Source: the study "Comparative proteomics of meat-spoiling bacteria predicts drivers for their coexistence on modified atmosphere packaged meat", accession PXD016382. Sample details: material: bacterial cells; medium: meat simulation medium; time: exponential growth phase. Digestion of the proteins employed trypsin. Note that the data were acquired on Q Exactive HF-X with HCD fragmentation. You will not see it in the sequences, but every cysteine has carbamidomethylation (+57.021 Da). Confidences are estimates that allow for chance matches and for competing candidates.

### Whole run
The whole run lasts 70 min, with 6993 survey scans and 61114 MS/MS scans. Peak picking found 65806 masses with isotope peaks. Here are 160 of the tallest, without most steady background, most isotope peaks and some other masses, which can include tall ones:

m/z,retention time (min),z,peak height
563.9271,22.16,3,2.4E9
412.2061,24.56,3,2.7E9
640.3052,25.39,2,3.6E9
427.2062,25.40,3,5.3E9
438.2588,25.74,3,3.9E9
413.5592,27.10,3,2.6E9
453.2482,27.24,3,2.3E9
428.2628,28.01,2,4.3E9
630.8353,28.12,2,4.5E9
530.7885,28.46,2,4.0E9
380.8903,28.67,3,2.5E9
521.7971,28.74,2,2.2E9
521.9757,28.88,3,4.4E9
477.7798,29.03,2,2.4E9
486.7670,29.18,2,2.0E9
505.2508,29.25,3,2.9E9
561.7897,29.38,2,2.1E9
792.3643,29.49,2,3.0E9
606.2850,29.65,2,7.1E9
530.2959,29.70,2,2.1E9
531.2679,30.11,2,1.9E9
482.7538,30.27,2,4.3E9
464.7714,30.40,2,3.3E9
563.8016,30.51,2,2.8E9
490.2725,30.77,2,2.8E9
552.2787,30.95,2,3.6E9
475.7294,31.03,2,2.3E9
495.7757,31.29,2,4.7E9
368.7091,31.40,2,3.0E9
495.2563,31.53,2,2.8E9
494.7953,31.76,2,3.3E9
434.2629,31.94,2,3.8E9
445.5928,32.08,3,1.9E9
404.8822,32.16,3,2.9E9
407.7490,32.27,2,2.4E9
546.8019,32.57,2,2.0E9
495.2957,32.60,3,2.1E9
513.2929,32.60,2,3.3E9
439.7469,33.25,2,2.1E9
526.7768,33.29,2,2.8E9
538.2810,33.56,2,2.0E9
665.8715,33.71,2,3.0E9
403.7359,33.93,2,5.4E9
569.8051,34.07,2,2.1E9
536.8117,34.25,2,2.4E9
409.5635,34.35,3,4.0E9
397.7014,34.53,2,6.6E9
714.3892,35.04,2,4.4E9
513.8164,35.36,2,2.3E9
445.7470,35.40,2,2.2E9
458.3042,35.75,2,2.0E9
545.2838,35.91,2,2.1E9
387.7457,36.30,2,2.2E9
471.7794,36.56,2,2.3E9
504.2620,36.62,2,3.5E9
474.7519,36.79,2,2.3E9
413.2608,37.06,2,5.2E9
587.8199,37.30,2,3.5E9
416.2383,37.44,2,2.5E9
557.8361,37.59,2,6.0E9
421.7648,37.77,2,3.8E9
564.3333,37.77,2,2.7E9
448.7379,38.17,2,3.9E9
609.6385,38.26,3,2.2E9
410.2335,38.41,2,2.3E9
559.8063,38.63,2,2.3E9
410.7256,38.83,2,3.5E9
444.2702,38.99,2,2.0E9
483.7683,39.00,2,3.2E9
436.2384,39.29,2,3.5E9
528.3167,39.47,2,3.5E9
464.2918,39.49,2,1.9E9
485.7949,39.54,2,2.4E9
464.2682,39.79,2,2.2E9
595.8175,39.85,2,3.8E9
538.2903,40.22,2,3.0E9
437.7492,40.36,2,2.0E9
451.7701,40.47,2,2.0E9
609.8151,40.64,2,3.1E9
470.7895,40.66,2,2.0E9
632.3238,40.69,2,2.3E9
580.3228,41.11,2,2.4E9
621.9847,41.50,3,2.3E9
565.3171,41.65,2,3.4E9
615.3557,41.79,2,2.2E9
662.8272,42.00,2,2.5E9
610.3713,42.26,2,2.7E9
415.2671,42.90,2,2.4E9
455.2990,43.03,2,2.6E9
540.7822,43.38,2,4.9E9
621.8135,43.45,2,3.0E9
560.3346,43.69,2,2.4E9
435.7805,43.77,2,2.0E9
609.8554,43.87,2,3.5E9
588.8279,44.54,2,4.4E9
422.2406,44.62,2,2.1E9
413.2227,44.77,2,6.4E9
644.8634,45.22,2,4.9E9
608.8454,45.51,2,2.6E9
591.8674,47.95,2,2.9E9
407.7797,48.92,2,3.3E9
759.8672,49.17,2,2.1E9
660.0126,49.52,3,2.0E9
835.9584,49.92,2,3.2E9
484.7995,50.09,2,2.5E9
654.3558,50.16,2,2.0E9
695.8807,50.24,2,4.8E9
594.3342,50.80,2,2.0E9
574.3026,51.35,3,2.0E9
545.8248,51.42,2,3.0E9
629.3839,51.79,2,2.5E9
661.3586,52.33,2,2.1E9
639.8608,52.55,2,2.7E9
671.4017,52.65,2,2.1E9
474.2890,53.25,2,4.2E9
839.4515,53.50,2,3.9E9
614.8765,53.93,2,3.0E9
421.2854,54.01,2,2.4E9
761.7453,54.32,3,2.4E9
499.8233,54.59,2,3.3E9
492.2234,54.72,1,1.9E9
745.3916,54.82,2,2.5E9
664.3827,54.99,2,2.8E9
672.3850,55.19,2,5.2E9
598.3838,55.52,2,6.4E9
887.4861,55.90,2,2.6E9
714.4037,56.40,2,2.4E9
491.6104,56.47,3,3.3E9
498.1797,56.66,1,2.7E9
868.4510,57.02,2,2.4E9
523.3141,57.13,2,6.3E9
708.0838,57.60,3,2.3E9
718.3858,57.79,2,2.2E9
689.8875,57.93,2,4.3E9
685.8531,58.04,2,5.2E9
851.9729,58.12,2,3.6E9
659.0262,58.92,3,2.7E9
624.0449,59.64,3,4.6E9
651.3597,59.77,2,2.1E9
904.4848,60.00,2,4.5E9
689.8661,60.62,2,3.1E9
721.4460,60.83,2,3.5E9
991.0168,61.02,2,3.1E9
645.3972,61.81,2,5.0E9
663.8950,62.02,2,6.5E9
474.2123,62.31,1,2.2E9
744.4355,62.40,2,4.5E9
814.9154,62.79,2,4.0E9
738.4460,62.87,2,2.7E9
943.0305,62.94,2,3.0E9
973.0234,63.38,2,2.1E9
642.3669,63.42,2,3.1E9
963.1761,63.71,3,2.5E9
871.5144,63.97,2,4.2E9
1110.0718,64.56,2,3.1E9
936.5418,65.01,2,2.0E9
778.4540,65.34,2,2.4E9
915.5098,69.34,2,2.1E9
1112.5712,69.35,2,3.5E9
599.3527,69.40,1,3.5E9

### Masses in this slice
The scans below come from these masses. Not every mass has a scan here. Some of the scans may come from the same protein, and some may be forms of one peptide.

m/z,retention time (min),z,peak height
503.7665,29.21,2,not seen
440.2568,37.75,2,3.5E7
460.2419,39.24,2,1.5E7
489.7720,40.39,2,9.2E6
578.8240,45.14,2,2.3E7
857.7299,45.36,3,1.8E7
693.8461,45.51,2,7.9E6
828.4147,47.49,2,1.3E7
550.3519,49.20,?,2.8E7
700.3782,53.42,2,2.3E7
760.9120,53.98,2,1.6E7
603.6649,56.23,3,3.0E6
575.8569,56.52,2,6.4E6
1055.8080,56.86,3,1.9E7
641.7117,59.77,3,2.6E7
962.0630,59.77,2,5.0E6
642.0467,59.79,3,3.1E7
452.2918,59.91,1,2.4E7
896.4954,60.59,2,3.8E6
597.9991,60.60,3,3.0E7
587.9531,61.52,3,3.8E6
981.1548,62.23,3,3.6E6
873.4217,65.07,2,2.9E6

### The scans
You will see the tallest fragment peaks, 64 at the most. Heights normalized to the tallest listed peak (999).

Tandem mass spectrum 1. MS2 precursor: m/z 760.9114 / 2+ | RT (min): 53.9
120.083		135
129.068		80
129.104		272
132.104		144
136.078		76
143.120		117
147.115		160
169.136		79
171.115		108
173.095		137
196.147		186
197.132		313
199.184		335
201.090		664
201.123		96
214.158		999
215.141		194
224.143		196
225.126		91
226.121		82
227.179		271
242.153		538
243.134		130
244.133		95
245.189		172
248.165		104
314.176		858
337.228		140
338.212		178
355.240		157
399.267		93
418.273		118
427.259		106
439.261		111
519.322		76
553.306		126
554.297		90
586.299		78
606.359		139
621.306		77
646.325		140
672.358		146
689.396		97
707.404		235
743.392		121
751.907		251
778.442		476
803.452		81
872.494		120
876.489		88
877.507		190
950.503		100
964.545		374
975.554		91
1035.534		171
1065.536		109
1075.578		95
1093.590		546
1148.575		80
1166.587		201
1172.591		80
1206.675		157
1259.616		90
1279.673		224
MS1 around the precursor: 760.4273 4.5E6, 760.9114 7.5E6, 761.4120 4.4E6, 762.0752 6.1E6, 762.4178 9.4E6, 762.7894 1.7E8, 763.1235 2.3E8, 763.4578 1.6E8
Explained peaks: 132.104 is y1; 245.189 is y2; 689.396 is y6; 950.503 is y8; 1065.536 is y9; 1166.587 is y10; 1279.673 is y11; 242.153 is b2; 355.240 is b3; 227.179 is y2-H2O; 1148.575 is y10-H2O; 224.143 is b2-H2O; 225.126 is b2-NH3; 337.228 is b3-H2O; 338.212 is b3-NH3; 439.261 is b4-NH3; 553.306 is b5-H2O; 586.299 is b10-H2O++; 1259.616 is b11-NH3; 214.158 is a2; 751.907 is prec-H2O++; 120.083 is immonium F
Putative IDs:
1) QILTDFNKNDSLI, high, 99%
Source protein: tRNA-dihydrouridine synthase (MX635_12340, A0AAW8RCL1)
Likely co-fragmented peptide: AELIESVATSTGLTK/2 at m/z 760.43, with 147.115 is y1; 201.090 is b2; 248.165 is y2; 314.176 is b3; 418.273 is y4; 427.259 is b4; 519.322 is y5; 606.359 is y6; 707.404 is y7; 778.442 is y8; 877.507 is y9; 964.545 is y10; 1093.590 is y11; 1206.675 is y12

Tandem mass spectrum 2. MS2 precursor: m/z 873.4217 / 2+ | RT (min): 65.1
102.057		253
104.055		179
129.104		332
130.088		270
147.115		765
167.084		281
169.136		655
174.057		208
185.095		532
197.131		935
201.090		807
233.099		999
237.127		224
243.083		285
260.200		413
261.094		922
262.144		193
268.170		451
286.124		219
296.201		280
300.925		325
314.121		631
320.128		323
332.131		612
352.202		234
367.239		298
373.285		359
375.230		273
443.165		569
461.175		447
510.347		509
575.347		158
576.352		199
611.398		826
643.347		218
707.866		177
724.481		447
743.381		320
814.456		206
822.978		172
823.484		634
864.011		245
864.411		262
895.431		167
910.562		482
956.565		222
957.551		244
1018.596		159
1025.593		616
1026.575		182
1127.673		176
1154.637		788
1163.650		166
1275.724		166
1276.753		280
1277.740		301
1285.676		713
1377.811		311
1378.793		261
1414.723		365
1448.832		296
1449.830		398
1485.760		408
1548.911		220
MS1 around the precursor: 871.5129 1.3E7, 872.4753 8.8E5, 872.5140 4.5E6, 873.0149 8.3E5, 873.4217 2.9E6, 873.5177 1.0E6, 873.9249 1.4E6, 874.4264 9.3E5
Explained peaks: 147.115 is y1; 260.200 is y2; 373.285 is y3; 510.347 is y4; 611.398 is y5; 724.481 is y6; 910.562 is y7; 1025.593 is y8; 1154.637 is y9; 1285.676 is y10; 643.347 is y10++; 1414.723 is y11; 707.866 is y11++; 1485.760 is y12; 743.381 is y12++; 261.094 is b2; 332.131 is b3; 461.175 is b4; 129.104 is y1-H2O; 130.088 is y1-NH3; 243.083 is b2-H2O; 314.121 is b3-H2O; 443.165 is b4-H2O; 102.057 is a1; 233.099 is a2; 201.090 is internal-AE; 352.202 is internal-ITH; 104.055 is immonium M
Putative IDs:
1) EMAEMEDWITHLLK, fairly high, 90%
Source protein: tRNA-dihydrouridine synthase (MX635_12340, A0AAW8RCL1)

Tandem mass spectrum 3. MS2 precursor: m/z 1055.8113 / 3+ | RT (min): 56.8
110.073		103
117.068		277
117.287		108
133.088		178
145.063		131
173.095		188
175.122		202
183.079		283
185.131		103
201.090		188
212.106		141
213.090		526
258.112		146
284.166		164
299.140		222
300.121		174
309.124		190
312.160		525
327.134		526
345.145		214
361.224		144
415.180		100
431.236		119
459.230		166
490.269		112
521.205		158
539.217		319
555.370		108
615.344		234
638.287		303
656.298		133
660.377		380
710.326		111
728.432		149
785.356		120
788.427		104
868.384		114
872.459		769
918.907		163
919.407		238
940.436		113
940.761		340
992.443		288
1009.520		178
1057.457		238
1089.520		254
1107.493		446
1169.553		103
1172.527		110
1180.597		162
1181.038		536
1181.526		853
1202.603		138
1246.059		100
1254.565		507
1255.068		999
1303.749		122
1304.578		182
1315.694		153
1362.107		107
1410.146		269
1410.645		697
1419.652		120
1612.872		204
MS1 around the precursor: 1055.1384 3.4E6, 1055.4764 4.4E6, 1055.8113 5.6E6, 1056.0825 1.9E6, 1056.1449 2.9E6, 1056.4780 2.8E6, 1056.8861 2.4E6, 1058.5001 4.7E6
Explained peaks: 175.122 is y1; 361.224 is y3; 490.269 is y4; 660.377 is y6; 872.459 is y8; 1009.520 is y9; 1169.553 is y10; 1419.652 is y12; 710.326 is y12++; 868.384 is y15++; 918.907 is y16++; 992.443 is y17++; 1107.493 is y19++; 1254.565 is y21++; 1410.146 is y24++; 201.090 is b2; 258.112 is b3; 345.145 is b4; 656.298 is b7; 183.079 is b2-H2O; 327.134 is b4-H2O; 539.217 is b6-H2O; 638.287 is b7-H2O; 785.356 is b8-H2O; 1410.645 is b13-H2O; 173.095 is a2; 117.068 is internal-GS-CO; 145.063 is internal-GS; 213.090 is internal-PD; 300.121 is internal-SPD; 312.160 is internal-PDV; 459.230 is internal-PDVF; 110.073 is immonium H; 919.407 is y16++ M+1; 1255.068 is y21++ M+1
Putative IDs:
1) EAGSPDVFFTEFTNSDSYCHPDGIESVR picked at isotope +2, high, 99%
Source protein: tRNA-dihydrouridine synthase (MX635_12340, A0AAW8RCL1)

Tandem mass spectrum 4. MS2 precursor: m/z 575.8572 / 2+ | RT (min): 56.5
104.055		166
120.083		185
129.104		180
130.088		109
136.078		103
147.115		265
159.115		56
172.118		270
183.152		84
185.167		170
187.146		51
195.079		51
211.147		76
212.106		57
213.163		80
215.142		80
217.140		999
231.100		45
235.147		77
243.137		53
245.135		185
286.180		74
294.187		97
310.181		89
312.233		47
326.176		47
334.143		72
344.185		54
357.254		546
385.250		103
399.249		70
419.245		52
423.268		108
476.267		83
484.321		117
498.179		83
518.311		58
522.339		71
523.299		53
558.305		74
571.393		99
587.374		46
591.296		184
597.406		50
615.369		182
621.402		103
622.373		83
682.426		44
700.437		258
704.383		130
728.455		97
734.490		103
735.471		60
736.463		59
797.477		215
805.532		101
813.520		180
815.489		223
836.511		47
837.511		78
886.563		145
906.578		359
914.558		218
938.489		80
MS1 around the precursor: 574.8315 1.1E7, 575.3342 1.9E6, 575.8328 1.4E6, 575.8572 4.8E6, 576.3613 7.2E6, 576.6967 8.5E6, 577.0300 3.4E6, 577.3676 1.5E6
Explained peaks: 147.115 is y1; 310.181 is y2; 423.268 is y3; 522.339 is y4; 621.402 is y5; 734.490 is y6; 805.532 is y7; 906.578 is y8; 245.135 is b2; 728.455 is b7; 129.104 is y1-H2O; 130.088 is y1-NH3; 217.140 is a2; 286.180 is internal-ITA; 312.233 is internal-IVV; 385.250 is internal-TAIV; 104.055 is immonium M; 136.078 is immonium Y
Putative IDs:
1) MITAIVVLYK, high, 99%
Source protein: Glycosyltransferase 2-like domain-containing protein (CKN69_00255, A0A7Z8G6Z4)

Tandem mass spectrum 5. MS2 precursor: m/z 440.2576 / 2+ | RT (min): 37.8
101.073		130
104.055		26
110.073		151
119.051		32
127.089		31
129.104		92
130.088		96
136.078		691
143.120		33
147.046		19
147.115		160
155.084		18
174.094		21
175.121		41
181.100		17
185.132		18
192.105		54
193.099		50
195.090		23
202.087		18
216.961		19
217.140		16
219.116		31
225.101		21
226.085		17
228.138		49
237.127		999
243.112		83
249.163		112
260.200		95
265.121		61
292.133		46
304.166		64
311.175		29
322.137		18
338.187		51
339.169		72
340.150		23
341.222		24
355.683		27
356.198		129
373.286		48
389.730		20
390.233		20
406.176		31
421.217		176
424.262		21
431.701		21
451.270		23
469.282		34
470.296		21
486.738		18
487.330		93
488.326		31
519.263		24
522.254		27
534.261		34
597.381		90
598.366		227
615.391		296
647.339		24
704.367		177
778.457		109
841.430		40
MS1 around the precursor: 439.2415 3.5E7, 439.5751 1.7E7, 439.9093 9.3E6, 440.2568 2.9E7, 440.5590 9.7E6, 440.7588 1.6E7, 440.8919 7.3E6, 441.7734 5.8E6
Explained peaks: 147.115 is y1; 260.200 is y2; 373.286 is y3; 487.330 is y4; 615.391 is y5; 778.457 is y6; 389.730 is y6++; 265.121 is b2; 129.104 is y1-H2O; 130.088 is y1-NH3; 598.366 is y5-NH3; 237.127 is a2; 228.138 is internal-NL; 243.112 is internal-QN; 292.133 is internal-YQ; 341.222 is internal-NLL; 356.198 is internal-QNL; 406.176 is internal-YQN; 469.282 is internal-QNLL; 519.263 is internal-YQNL; 101.073 is immonium Q; 136.078 is immonium Y; 390.233 is y6++ M+1
Putative IDs:
1) TYQNLLK, high, 99%
Source protein: Glycosyltransferase 2-like domain-containing protein (CKN69_00255, A0A7Z8G6Z4)

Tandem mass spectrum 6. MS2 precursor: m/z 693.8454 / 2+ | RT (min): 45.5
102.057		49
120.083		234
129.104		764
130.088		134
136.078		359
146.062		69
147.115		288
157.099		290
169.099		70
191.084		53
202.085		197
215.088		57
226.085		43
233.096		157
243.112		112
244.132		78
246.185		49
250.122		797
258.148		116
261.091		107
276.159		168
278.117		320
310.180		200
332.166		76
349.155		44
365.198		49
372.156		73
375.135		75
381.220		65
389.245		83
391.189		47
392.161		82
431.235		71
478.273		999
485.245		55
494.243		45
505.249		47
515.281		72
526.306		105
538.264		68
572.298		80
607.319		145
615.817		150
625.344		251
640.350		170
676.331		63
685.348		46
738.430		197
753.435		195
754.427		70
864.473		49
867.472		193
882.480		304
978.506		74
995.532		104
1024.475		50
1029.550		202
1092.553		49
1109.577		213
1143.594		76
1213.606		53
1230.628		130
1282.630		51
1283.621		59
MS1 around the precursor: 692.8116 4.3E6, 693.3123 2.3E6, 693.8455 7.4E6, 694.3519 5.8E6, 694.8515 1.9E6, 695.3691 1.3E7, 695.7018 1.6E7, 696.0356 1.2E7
Explained peaks: 147.115 is y1; 310.180 is y2; 381.220 is y3; 478.273 is y4; 625.344 is y5; 738.430 is y6; 867.472 is y7; 995.532 is y8; 1109.577 is y9; 278.117 is b2; 392.161 is b3; 129.104 is y1-H2O; 130.088 is y1-NH3; 978.506 is y8-NH3; 1092.553 is y9-NH3; 261.091 is b2-NH3; 375.135 is b3-NH3; 250.122 is a2; 169.099 is internal-PA; 243.112 is internal-NQ; 332.166 is internal-PAY; 372.156 is internal-NQE; 485.245 is internal-NQEL; 102.057 is immonium E; 120.083 is immonium F; 136.078 is immonium Y
Putative IDs:
1) NYNQELFPAYK, high, 99%
Source protein: Glycosyltransferase 2-like domain-containing protein (CKN69_00255, A0A7Z8G6Z4)

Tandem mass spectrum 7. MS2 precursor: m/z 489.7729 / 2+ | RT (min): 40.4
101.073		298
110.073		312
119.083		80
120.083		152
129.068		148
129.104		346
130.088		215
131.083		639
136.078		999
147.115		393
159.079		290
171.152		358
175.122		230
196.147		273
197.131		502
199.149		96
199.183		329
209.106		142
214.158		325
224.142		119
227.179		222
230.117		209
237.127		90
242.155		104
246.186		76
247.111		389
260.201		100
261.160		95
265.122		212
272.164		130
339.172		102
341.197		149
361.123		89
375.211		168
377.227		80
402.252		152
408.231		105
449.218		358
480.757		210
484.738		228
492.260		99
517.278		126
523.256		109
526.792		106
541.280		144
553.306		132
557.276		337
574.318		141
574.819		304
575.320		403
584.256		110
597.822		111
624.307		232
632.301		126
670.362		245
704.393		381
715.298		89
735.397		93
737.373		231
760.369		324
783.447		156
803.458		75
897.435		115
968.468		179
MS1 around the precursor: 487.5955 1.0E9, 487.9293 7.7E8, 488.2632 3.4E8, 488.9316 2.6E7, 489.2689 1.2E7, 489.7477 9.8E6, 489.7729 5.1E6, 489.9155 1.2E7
Compared with scan 1, this peptide measures about 542.28 Da lighter. Recurring here: that scan's b2. Shifted by that mass: that scan's y6 to 147.115 (y1 here), y8 to 408.231 (y3 here), y9 to 523.256 (y4 here), y10 to 624.307 (y5 here).
Explained peaks: 147.115 is y1; 261.160 is y2; 408.231 is y3; 523.256 is y4; 624.307 is y5; 242.155 is b2; 129.104 is y1-H2O; 130.088 is y1-NH3; 224.142 is b2-H2O; 553.306 is b5-H2O; 101.073 is a1; 214.158 is a2; 480.757 is prec-H2O++; 120.083 is immonium F
Putative IDs:
1) QILTDFNK, high, 99%
Source protein: tRNA-dihydrouridine synthase (MX635_12340, A0AAW8RCL1)
Likely co-fragmented peptide: SALLIAHQDDINR/3 at m/z 489.27, with 159.079 is b2; 175.122 is y1; 272.164 is b3; 402.252 is y3; 517.278 is y4; 760.369 is y6; 897.435 is y7; 968.468 is y8

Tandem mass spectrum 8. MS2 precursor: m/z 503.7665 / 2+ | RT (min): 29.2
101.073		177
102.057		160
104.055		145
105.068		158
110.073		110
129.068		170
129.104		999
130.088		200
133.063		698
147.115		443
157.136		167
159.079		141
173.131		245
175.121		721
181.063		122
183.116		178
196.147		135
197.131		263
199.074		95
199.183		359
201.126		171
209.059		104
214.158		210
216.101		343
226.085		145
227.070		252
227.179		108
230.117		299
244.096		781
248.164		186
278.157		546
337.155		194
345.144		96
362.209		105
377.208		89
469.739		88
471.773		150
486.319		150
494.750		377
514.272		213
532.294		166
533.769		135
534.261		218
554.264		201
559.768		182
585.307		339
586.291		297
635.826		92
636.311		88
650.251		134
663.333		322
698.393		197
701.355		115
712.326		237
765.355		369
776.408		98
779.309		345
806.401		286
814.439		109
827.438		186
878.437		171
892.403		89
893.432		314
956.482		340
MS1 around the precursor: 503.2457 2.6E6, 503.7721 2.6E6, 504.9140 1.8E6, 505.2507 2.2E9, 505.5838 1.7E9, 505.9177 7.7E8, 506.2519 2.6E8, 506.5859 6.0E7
Explained peaks: 147.115 is y1; 362.209 is y3; 806.401 is y7; 893.432 is y8; 201.126 is b2; 129.104 is y1-H2O; 130.088 is y1-NH3; 701.355 is y6-H2O; 183.116 is b2-H2O; 173.131 is a2; 101.073 is immonium Q; 102.057 is immonium E
Putative IDs:
1) LSSDELSQK, fairly high, 90%
Source protein: PRD domain-containing protein (MX635_07070, A0AAW8R927)

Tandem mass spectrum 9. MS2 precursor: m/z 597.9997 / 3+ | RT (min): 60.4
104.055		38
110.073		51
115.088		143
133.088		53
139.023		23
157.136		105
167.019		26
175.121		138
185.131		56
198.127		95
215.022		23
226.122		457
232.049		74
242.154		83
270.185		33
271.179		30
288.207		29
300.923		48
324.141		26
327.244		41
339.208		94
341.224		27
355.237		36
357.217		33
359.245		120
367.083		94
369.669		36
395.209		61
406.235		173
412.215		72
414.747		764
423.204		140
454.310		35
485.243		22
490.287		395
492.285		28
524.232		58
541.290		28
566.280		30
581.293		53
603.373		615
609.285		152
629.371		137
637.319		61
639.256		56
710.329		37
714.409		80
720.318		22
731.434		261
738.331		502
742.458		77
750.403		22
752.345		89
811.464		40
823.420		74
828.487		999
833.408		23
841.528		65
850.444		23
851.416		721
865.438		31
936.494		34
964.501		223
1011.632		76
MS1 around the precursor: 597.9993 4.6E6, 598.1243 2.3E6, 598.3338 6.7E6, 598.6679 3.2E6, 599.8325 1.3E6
Explained peaks: 175.121 is y1; 288.207 is y2; 359.245 is y3; 490.287 is y4; 603.373 is y5; 731.434 is y6; 828.487 is y7; 414.747 is y7++; 423.204 is b4; 609.285 is b5; 738.331 is b6; 369.669 is b6++; 851.416 is b7; 964.501 is b8; 271.179 is y2-NH3; 714.409 is y6-NH3; 811.464 is y7-NH3; 406.235 is y7-NH3++; 720.318 is b6-H2O; 833.408 is b7-H2O; 395.209 is a4; 581.293 is a5; 823.420 is a7; 198.127 is internal-PQ-CO; 226.122 is internal-PQ; 339.208 is internal-IPQ; 524.232 is internal-AHWE; 541.290 is internal-PQIMA; 566.280 is internal-HWEI; 104.055 is immonium M; 110.073 is immonium H
Putative IDs:
1) VDAHWEIIPQIMAIR, high, 99%
Source protein: tRNA-dihydrouridine synthase (MX635_12340, A0AAW8RCL1)
Likely co-fragmented peptide: AIGLVLPSLQGK/2 at m/z 598.38, with 185.131 is b2; 242.154 is b3; 355.237 is b4; 454.310 is b5; 629.371 is y6; 742.458 is y7; 841.528 is y8; 1011.632 is y10

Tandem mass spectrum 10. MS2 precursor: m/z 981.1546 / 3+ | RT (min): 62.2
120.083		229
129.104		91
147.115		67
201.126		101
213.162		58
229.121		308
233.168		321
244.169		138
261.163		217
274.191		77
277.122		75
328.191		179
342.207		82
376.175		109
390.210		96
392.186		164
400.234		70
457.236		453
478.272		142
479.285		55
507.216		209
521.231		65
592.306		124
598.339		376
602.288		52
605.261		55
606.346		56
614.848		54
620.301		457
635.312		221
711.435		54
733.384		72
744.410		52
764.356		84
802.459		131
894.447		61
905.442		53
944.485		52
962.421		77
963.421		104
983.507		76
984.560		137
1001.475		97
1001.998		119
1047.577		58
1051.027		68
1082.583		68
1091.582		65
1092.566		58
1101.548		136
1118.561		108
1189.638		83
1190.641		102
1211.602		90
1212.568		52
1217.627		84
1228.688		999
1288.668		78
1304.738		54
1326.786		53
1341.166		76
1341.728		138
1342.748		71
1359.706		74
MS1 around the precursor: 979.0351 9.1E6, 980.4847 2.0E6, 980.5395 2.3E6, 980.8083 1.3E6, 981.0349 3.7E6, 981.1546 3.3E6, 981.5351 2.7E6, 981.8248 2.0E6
Explained peaks: 147.115 is y1; 244.169 is y2; 894.447 is y15++; 1051.027 is y18++; 1101.548 is y19++; 1211.602 is y21++; 261.163 is b2; 390.210 is b3; 129.104 is y1-H2O; 328.191 is y3-NH3; 233.168 is a2; 120.083 is immonium F
Putative IDs:
1) IFEEGYTVDVINCTIDHELSLM(+15.99)TPK picked at isotope +1, fairly high, 85%
Source protein: Glycosyltransferase 2-like domain-containing protein (CKN69_00255, A0A7Z8G6Z4)

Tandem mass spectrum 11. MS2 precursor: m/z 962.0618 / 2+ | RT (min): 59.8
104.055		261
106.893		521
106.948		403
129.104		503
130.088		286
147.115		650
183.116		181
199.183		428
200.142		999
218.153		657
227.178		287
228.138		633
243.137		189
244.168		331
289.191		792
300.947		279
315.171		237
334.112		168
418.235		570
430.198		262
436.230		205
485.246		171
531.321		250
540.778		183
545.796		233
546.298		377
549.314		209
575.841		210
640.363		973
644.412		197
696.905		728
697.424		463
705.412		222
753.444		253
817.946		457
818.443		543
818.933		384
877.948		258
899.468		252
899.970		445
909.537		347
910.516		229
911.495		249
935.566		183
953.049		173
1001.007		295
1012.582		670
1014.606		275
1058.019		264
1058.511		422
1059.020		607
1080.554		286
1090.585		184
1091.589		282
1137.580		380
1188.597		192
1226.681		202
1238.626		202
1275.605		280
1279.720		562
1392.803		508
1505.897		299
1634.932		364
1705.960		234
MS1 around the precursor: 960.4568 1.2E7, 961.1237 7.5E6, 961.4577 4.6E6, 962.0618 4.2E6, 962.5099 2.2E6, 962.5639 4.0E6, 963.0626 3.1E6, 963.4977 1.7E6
Explained peaks: 147.115 is y1; 218.153 is y2; 289.191 is y3; 418.235 is y4; 531.321 is y5; 644.412 is y6; 1014.606 is y10; 1226.681 is y12; 315.171 is b4; 575.841 is b12++; 1279.720 is b13; 640.363 is b13++; 1392.803 is b14; 696.905 is b14++; 1505.897 is b15; 753.444 is b15++; 1634.932 is b16; 1705.960 is b17; 129.104 is y1-H2O; 130.088 is y1-NH3; 200.142 is y2-H2O; 953.049 is prec-H2O++
Putative IDs:
1) GSGLILRPDVAAELIEAAK, high, 99%
Source protein: tRNA-dihydrouridine synthase (MX635_12340, A0AAW8RCL1)

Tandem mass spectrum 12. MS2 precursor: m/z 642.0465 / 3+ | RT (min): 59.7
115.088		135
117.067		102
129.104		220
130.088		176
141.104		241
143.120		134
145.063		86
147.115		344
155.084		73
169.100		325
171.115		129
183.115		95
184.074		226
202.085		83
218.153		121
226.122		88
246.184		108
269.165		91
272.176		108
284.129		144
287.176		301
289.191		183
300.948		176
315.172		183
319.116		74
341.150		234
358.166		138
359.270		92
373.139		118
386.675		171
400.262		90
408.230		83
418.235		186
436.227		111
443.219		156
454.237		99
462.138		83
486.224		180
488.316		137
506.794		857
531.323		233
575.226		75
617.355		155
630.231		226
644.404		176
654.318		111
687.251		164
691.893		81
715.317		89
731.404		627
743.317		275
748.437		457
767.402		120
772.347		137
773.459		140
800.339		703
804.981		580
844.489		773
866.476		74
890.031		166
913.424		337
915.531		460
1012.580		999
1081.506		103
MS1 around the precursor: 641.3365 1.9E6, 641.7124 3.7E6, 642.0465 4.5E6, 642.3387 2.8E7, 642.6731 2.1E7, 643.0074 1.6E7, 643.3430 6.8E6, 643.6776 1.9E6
Explained peaks: 147.115 is y1; 218.153 is y2; 289.191 is y3; 418.235 is y4; 531.323 is y5; 644.404 is y6; 844.489 is y8; 915.531 is y9; 691.893 is y13++; 748.437 is y14++; 804.981 is y15++; 890.031 is y17++; 145.063 is b2; 202.085 is b3; 315.172 is b4; 129.104 is y1-H2O; 130.088 is y1-NH3; 184.074 is b3-H2O; 117.067 is a2; 287.176 is a4; 454.237 is internal-PDVAA
Putative IDs:
1) GSGLILRPDVAAELIEAAK picked at isotope +1, high, 99%
Source protein: tRNA-dihydrouridine synthase (MX635_12340, A0AAW8RCL1)

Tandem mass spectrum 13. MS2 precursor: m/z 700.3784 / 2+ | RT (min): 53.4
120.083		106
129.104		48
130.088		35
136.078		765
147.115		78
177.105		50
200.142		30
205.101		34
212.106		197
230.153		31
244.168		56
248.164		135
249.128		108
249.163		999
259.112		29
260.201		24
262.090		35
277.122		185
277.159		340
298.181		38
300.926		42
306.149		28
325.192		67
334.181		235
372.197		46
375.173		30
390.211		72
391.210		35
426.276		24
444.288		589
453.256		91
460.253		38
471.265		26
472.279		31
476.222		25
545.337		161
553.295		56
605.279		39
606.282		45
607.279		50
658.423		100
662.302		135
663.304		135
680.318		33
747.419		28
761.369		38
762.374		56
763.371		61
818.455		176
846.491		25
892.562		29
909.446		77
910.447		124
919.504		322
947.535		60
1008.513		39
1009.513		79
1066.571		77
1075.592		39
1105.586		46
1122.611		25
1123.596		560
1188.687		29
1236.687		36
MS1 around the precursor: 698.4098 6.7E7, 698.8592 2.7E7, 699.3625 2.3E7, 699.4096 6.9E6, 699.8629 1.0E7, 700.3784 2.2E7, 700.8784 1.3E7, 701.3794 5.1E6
Explained peaks: 147.115 is y1; 248.164 is y2; 444.288 is y4; 545.337 is y5; 658.423 is y6; 818.455 is y7; 919.504 is y8; 460.253 is y8++; 1066.571 is y9; 1123.596 is y10; 1236.687 is y11; 277.159 is b2; 334.181 is b3; 129.104 is y1-H2O; 130.088 is y1-NH3; 230.153 is y2-H2O; 426.276 is y4-H2O; 1105.586 is y10-H2O; 553.295 is y10-H2O++; 249.163 is a2; 177.105 is internal-GF-CO; 205.101 is internal-GF; 249.128 is internal-FT; 262.090 is internal-TC; 298.181 is internal-TPV; 306.149 is internal-GFT; 375.173 is internal-TCL; 476.222 is internal-TCLT; 120.083 is immonium F; 136.078 is immonium Y
Putative IDs:
1) YLGFTCLTPVTK, high, 99%
Source protein: Thiamine diphosphokinase (CKN69_10830, A0A5F0MCC7)

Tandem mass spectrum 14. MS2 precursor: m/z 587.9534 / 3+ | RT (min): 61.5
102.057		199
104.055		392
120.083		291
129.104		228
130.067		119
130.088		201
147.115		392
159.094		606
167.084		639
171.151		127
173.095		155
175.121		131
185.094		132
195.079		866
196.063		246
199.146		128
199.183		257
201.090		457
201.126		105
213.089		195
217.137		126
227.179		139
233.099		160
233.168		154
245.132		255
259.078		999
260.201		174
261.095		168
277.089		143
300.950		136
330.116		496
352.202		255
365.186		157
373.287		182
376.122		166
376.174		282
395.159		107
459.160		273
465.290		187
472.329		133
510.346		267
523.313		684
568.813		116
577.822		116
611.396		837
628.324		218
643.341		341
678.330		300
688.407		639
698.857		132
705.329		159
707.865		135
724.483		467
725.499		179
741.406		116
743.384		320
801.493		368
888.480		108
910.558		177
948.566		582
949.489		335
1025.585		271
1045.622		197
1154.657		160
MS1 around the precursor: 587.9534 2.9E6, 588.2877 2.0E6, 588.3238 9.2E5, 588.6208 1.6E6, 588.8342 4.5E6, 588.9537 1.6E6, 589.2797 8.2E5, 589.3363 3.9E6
Against scan 2, this peptide measures about 16.01 Da heavier. Recurring here: that scan's y4, y5, y6, y7, y8, y10++, y11++ and y12++.
Explained peaks: 147.115 is y1; 260.201 is y2; 373.287 is y3; 510.346 is y4; 611.396 is y5; 724.483 is y6; 910.558 is y7; 1025.585 is y8; 577.822 is y9++; 643.341 is y10++; 707.865 is y11++; 743.384 is y12++; 277.089 is b2; 129.104 is y1-H2O; 130.088 is y1-NH3; 568.813 is y9-H2O++; 698.857 is y11-H2O++; 213.089 is b2-CH4SO; 259.078 is b2-H2O; 330.116 is b3-H2O; 459.160 is b4-H2O; 102.057 is a1; 173.095 is internal-AE-CO; 199.183 is internal-LL-CO; 201.090 is internal-AE; 227.179 is internal-LL; 233.099 is internal-EM-CO; 261.095 is internal-EM; 352.202 is internal-ITH; 376.122 is internal-MED; 465.290 is internal-ITHL; 104.055 is immonium M; 159.094 is immonium W
Putative IDs:
1) EM(+15.99)AEMEDWITHLLK, high, 99%
Source protein: tRNA-dihydrouridine synthase (MX635_12340, A0AAW8RCL1)
Likely co-fragmented peptide: MPFITDILAR/2 at m/z 588.83, with 175.121 is y1; 376.174 is b3; 472.329 is y4; 688.407 is y6; 801.493 is y7; 948.566 is y8; 1045.622 is y9

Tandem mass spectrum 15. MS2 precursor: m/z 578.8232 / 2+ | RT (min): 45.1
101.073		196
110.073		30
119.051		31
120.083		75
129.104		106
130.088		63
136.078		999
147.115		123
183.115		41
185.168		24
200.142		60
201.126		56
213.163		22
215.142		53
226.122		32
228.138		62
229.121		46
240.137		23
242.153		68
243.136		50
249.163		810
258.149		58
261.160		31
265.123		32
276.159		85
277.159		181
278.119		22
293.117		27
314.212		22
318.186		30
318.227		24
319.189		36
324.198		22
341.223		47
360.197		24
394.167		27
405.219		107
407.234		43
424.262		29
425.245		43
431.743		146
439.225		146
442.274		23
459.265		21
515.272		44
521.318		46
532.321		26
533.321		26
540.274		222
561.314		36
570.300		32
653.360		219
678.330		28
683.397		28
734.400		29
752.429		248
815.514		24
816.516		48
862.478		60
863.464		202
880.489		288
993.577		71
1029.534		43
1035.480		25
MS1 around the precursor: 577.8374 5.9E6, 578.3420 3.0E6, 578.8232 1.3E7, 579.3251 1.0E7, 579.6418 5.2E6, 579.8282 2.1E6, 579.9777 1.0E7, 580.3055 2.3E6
Explained peaks: 147.115 is y1; 276.159 is y2; 439.225 is y3; 540.274 is y4; 653.360 is y5; 752.429 is y6; 880.489 is y7; 993.577 is y8; 277.159 is b2; 405.219 is b3; 129.104 is y1-H2O; 130.088 is y1-NH3; 258.149 is y2-H2O; 862.478 is y7-H2O; 431.743 is y7-H2O++; 249.163 is a2; 185.168 is internal-VL-CO; 200.142 is internal-QV-CO; 213.163 is internal-VL; 215.142 is internal-LT; 228.138 is internal-QV; 242.153 is internal-LQ; 265.123 is internal-TY; 293.117 is internal-YE; 314.212 is internal-VLT; 341.223 is internal-LQV; 394.167 is internal-TYE; 442.274 is internal-QVLT; 101.073 is immonium Q; 136.078 is immonium Y
Putative IDs:
1) YLQVLTYEK, high, 99%
Source protein: Glycosyltransferase 2-like domain-containing protein (CKN69_00255, A0A7Z8G6Z4)

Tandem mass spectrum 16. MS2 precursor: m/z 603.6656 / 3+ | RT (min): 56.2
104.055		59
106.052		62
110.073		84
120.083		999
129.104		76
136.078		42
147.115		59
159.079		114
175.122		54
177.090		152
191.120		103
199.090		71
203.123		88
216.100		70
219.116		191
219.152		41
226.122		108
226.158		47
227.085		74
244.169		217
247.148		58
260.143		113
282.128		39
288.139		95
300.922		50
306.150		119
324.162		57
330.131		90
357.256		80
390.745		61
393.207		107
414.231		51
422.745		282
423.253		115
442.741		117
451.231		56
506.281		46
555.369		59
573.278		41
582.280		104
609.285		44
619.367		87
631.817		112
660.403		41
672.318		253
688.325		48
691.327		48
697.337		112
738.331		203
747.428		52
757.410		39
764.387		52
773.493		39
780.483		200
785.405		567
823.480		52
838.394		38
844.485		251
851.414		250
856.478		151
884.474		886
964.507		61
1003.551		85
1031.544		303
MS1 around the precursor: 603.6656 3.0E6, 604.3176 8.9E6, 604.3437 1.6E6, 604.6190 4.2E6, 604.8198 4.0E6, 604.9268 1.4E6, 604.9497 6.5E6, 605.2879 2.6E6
Explained peaks: 175.122 is y1; 506.281 is y4; 619.367 is y5; 747.428 is y6; 844.485 is y7; 422.745 is y7++; 609.285 is b5; 738.331 is b6; 851.414 is b7; 964.507 is b8; 555.369 is y5-CH4SO; 780.483 is y7-CH4SO; 390.745 is y7-CH4SO++; 414.231 is y7-NH3++; 104.055 is immonium M; 110.073 is immonium H
Putative IDs:
1) VDAHWEIIPQIM(+15.99)AIR picked at isotope +1, high, 99%
Source protein: tRNA-dihydrouridine synthase (MX635_12340, A0AAW8RCL1)

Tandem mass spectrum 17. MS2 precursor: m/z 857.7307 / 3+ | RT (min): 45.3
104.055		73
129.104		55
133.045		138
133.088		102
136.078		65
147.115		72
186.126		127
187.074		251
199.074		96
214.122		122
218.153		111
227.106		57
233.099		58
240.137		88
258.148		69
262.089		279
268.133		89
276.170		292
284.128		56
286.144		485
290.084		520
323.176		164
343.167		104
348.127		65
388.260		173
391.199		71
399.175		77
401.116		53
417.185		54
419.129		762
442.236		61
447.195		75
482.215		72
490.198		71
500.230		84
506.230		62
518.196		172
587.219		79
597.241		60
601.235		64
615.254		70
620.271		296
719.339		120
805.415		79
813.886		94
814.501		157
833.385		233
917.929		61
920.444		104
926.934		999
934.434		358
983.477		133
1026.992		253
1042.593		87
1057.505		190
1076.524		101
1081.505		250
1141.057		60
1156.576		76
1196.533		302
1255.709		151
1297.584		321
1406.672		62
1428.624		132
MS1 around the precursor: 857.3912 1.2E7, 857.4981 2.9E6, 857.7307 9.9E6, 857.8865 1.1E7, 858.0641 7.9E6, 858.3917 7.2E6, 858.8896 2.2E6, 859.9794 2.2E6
Explained peaks: 147.115 is y1; 218.153 is y2; 388.260 is y4; 805.415 is y8; 920.444 is y9; 1057.505 is y10; 1156.576 is y11; 1406.672 is y13; 813.886 is y15++; 926.934 is y17++; 983.477 is y18++; 1026.992 is y19++; 1076.524 is y20++; 1141.057 is y21++; 290.084 is b2; 419.129 is b3; 518.196 is b4; 129.104 is y1-H2O; 917.929 is y17-H2O++; 401.116 is b3-H2O; 587.219 is b5-H2O; 133.045 is a1; 262.089 is a2; 187.074 is internal-EG; 227.106 is internal-PE; 284.128 is internal-PEG; 286.144 is internal-DGL; 447.195 is internal-PEGY; 136.078 is immonium Y
Putative IDs:
1) CEEVSLPEGYSYVHDSTNDGLAK picked at isotope +1, high, 99%
Source protein: Glycosyltransferase 2-like domain-containing protein (CKN69_00255, A0A7Z8G6Z4)

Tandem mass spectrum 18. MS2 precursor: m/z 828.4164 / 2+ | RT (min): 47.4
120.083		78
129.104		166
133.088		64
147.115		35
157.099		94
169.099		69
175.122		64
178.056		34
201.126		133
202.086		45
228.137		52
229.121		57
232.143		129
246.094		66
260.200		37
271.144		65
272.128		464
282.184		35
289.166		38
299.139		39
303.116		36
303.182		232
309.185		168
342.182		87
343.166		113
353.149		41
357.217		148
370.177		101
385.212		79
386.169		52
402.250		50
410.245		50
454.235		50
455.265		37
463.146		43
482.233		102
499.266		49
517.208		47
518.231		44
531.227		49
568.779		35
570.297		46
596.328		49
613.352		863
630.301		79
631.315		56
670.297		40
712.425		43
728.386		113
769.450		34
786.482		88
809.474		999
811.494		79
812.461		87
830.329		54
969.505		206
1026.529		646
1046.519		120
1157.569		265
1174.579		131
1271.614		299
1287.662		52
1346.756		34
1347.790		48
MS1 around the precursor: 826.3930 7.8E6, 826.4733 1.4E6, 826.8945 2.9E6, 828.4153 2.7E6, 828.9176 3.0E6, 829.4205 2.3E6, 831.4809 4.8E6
Explained peaks: 175.122 is y1; 232.143 is y2; 303.182 is y3; 402.250 is y4; 613.352 is y6; 712.425 is y7; 809.474 is y8; 969.505 is y9; 1026.529 is y10; 1157.569 is y11; 1271.614 is y12; 157.099 is b2; 272.128 is b3; 385.212 is b4; 630.301 is b6; 499.266 is y5-NH3; 596.328 is y6-NH3; 482.233 is b5-NH3; 670.297 is b7-NH3; 830.329 is b8-NH3; 129.104 is a2; 357.217 is a4; 201.126 is internal-DI-CO; 228.137 is internal-IN; 229.121 is internal-DI; 246.094 is internal-NM; 303.116 is internal-NMG; 342.182 is internal-NVAG; 343.166 is internal-DIN; 410.245 is internal-VPNV; 463.146 is internal-NMGC
Putative IDs:
1) GVDINMGCPVPNVAGR, high, 99%
Source protein: tRNA-dihydrouridine synthase (MX635_12340, A0AAW8RCL1)

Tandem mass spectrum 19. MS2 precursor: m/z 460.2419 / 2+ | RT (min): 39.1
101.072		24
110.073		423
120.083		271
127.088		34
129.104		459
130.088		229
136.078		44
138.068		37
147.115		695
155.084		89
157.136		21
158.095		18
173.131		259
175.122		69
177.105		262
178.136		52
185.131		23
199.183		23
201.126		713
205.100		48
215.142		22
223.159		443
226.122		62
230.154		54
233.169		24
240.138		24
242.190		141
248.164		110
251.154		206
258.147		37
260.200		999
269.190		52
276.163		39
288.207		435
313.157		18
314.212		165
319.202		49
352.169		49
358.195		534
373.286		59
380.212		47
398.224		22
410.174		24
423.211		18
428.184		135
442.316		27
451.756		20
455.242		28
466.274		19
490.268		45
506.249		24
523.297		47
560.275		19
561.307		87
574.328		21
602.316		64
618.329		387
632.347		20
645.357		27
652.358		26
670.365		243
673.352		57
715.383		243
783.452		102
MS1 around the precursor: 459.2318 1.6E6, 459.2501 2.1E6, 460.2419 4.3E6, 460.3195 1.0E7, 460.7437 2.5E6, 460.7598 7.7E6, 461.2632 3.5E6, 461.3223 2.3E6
Explained peaks: 175.122 is y1; 288.207 is y2; 490.268 is y4; 561.307 is y5; 618.329 is y6; 715.383 is y7; 358.195 is y7++; 205.100 is b2; 158.095 is y1-NH3; 177.105 is a2; 226.122 is internal-PGA; 313.157 is internal-PGAS; 428.184 is internal-PGASD; 120.083 is immonium F
Putative IDs:
1) GFPGASDLR, high, 99%
Source protein: tRNA-dihydrouridine synthase (MX635_12340, A0AAW8RCL1)

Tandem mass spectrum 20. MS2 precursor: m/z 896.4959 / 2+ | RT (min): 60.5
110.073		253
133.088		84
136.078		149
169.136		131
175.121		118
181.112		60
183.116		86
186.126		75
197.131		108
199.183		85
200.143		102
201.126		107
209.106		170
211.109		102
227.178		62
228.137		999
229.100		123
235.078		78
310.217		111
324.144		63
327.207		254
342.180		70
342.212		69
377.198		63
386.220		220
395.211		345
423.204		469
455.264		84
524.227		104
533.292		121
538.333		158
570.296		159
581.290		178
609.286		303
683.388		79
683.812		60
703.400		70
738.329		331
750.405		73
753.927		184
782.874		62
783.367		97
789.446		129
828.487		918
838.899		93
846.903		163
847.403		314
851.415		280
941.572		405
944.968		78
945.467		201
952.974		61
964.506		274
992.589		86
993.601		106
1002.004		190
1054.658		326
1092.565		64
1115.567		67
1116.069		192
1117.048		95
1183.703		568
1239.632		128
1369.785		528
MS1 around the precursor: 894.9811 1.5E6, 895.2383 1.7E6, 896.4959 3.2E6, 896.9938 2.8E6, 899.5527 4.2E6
Same neutral mass as scan 9, at another charge and at about the same time. Shared peaks include scan 9's b4, b5, b6, b7, b8, y1 and y7.
Explained peaks: 175.121 is y1; 828.487 is y7; 941.572 is y8; 1054.658 is y9; 1183.703 is y10; 1369.785 is y11; 753.927 is y12++; 789.446 is y13++; 423.204 is b4; 609.286 is b5; 738.329 is b6; 851.415 is b7; 964.506 is b8; 395.211 is a4; 581.290 is a5; 181.112 is internal-AH-CO; 199.183 is internal-II-CO; 209.106 is internal-AH; 227.178 is internal-II; 110.073 is immonium H
Putative IDs:
1) VDAHWEIIPQIMAIR, high, 99%
Source protein: tRNA-dihydrouridine synthase (MX635_12340, A0AAW8RCL1)

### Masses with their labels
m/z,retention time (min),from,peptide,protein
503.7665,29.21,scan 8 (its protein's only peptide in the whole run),LSSDELSQK,PRD domain-containing protein (A0AAW8R927) (rests on one peptide)
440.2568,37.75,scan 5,TYQNLLK,Glycosyltransferase 2-like domain-containing protein (A0A7Z8G6Z4)
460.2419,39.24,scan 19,GFPGASDLR,tRNA-dihydrouridine synthase (A0AAW8RCL1)
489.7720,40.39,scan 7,QILTDFNK,tRNA-dihydrouridine synthase (A0AAW8RCL1)
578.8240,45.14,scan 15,YLQVLTYEK,Glycosyltransferase 2-like domain-containing protein (A0A7Z8G6Z4)
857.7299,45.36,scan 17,CEEVSLPEGYSYVHDSTNDGLAK picked at isotope +1,Glycosyltransferase 2-like domain-containing protein (A0A7Z8G6Z4)
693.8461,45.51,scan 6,NYNQELFPAYK,Glycosyltransferase 2-like domain-containing protein (A0A7Z8G6Z4)
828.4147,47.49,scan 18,GVDINMGCPVPNVAGR,tRNA-dihydrouridine synthase (A0AAW8RCL1)
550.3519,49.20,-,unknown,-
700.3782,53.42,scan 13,YLGFTCLTPVTK,Thiamine diphosphokinase (A0A5F0MCC7)
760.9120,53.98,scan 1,QILTDFNKNDSLI,tRNA-dihydrouridine synthase (A0AAW8RCL1)
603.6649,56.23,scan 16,VDAHWEIIPQIM(+15.99)AIR picked at isotope +1,tRNA-dihydrouridine synthase (A0AAW8RCL1)
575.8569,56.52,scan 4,MITAIVVLYK,Glycosyltransferase 2-like domain-containing protein (A0A7Z8G6Z4)
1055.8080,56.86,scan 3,EAGSPDVFFTEFTNSDSYCHPDGIESVR picked at isotope +2,tRNA-dihydrouridine synthase (A0AAW8RCL1)
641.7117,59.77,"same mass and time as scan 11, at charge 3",GSGLILRPDVAAELIEAAK,tRNA-dihydrouridine synthase (A0AAW8RCL1)
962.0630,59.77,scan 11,GSGLILRPDVAAELIEAAK,tRNA-dihydrouridine synthase (A0AAW8RCL1)
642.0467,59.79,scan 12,GSGLILRPDVAAELIEAAK picked at isotope +1,tRNA-dihydrouridine synthase (A0AAW8RCL1)
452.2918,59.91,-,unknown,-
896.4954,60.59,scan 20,VDAHWEIIPQIMAIR,tRNA-dihydrouridine synthase (A0AAW8RCL1)
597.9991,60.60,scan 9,VDAHWEIIPQIMAIR,tRNA-dihydrouridine synthase (A0AAW8RCL1)
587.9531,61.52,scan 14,EM(+15.99)AEMEDWITHLLK,tRNA-dihydrouridine synthase (A0AAW8RCL1)
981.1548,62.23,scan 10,IFEEGYTVDVINCTIDHELSLM(+15.99)TPK picked at isotope +1,Glycosyltransferase 2-like domain-containing protein (A0A7Z8G6Z4)
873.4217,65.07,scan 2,EMAEMEDWITHLLK,tRNA-dihydrouridine synthase (A0AAW8RCL1)

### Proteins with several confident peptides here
- Scans 1, 2, 3, 7, 9, 11, 12, 14, 16, 18, 19 and 20: 8 peptides of tRNA-dihydrouridine synthase (MX635_12340, A0AAW8RCL1). These scans cover residues 33-60, 98-113, 116-134, 150-163, 182-196, 289-297 and 311-323 of its 323 residues.
- Scans 4, 5, 6, 10, 15 and 17: 6 peptides of Glycosyltransferase 2-like domain-containing protein (CKN69_00255, A0A7Z8G6Z4). These scans cover residues 1-10, 18-24, 46-68, 190-214, 221-229 and 234-244 of its 270 residues.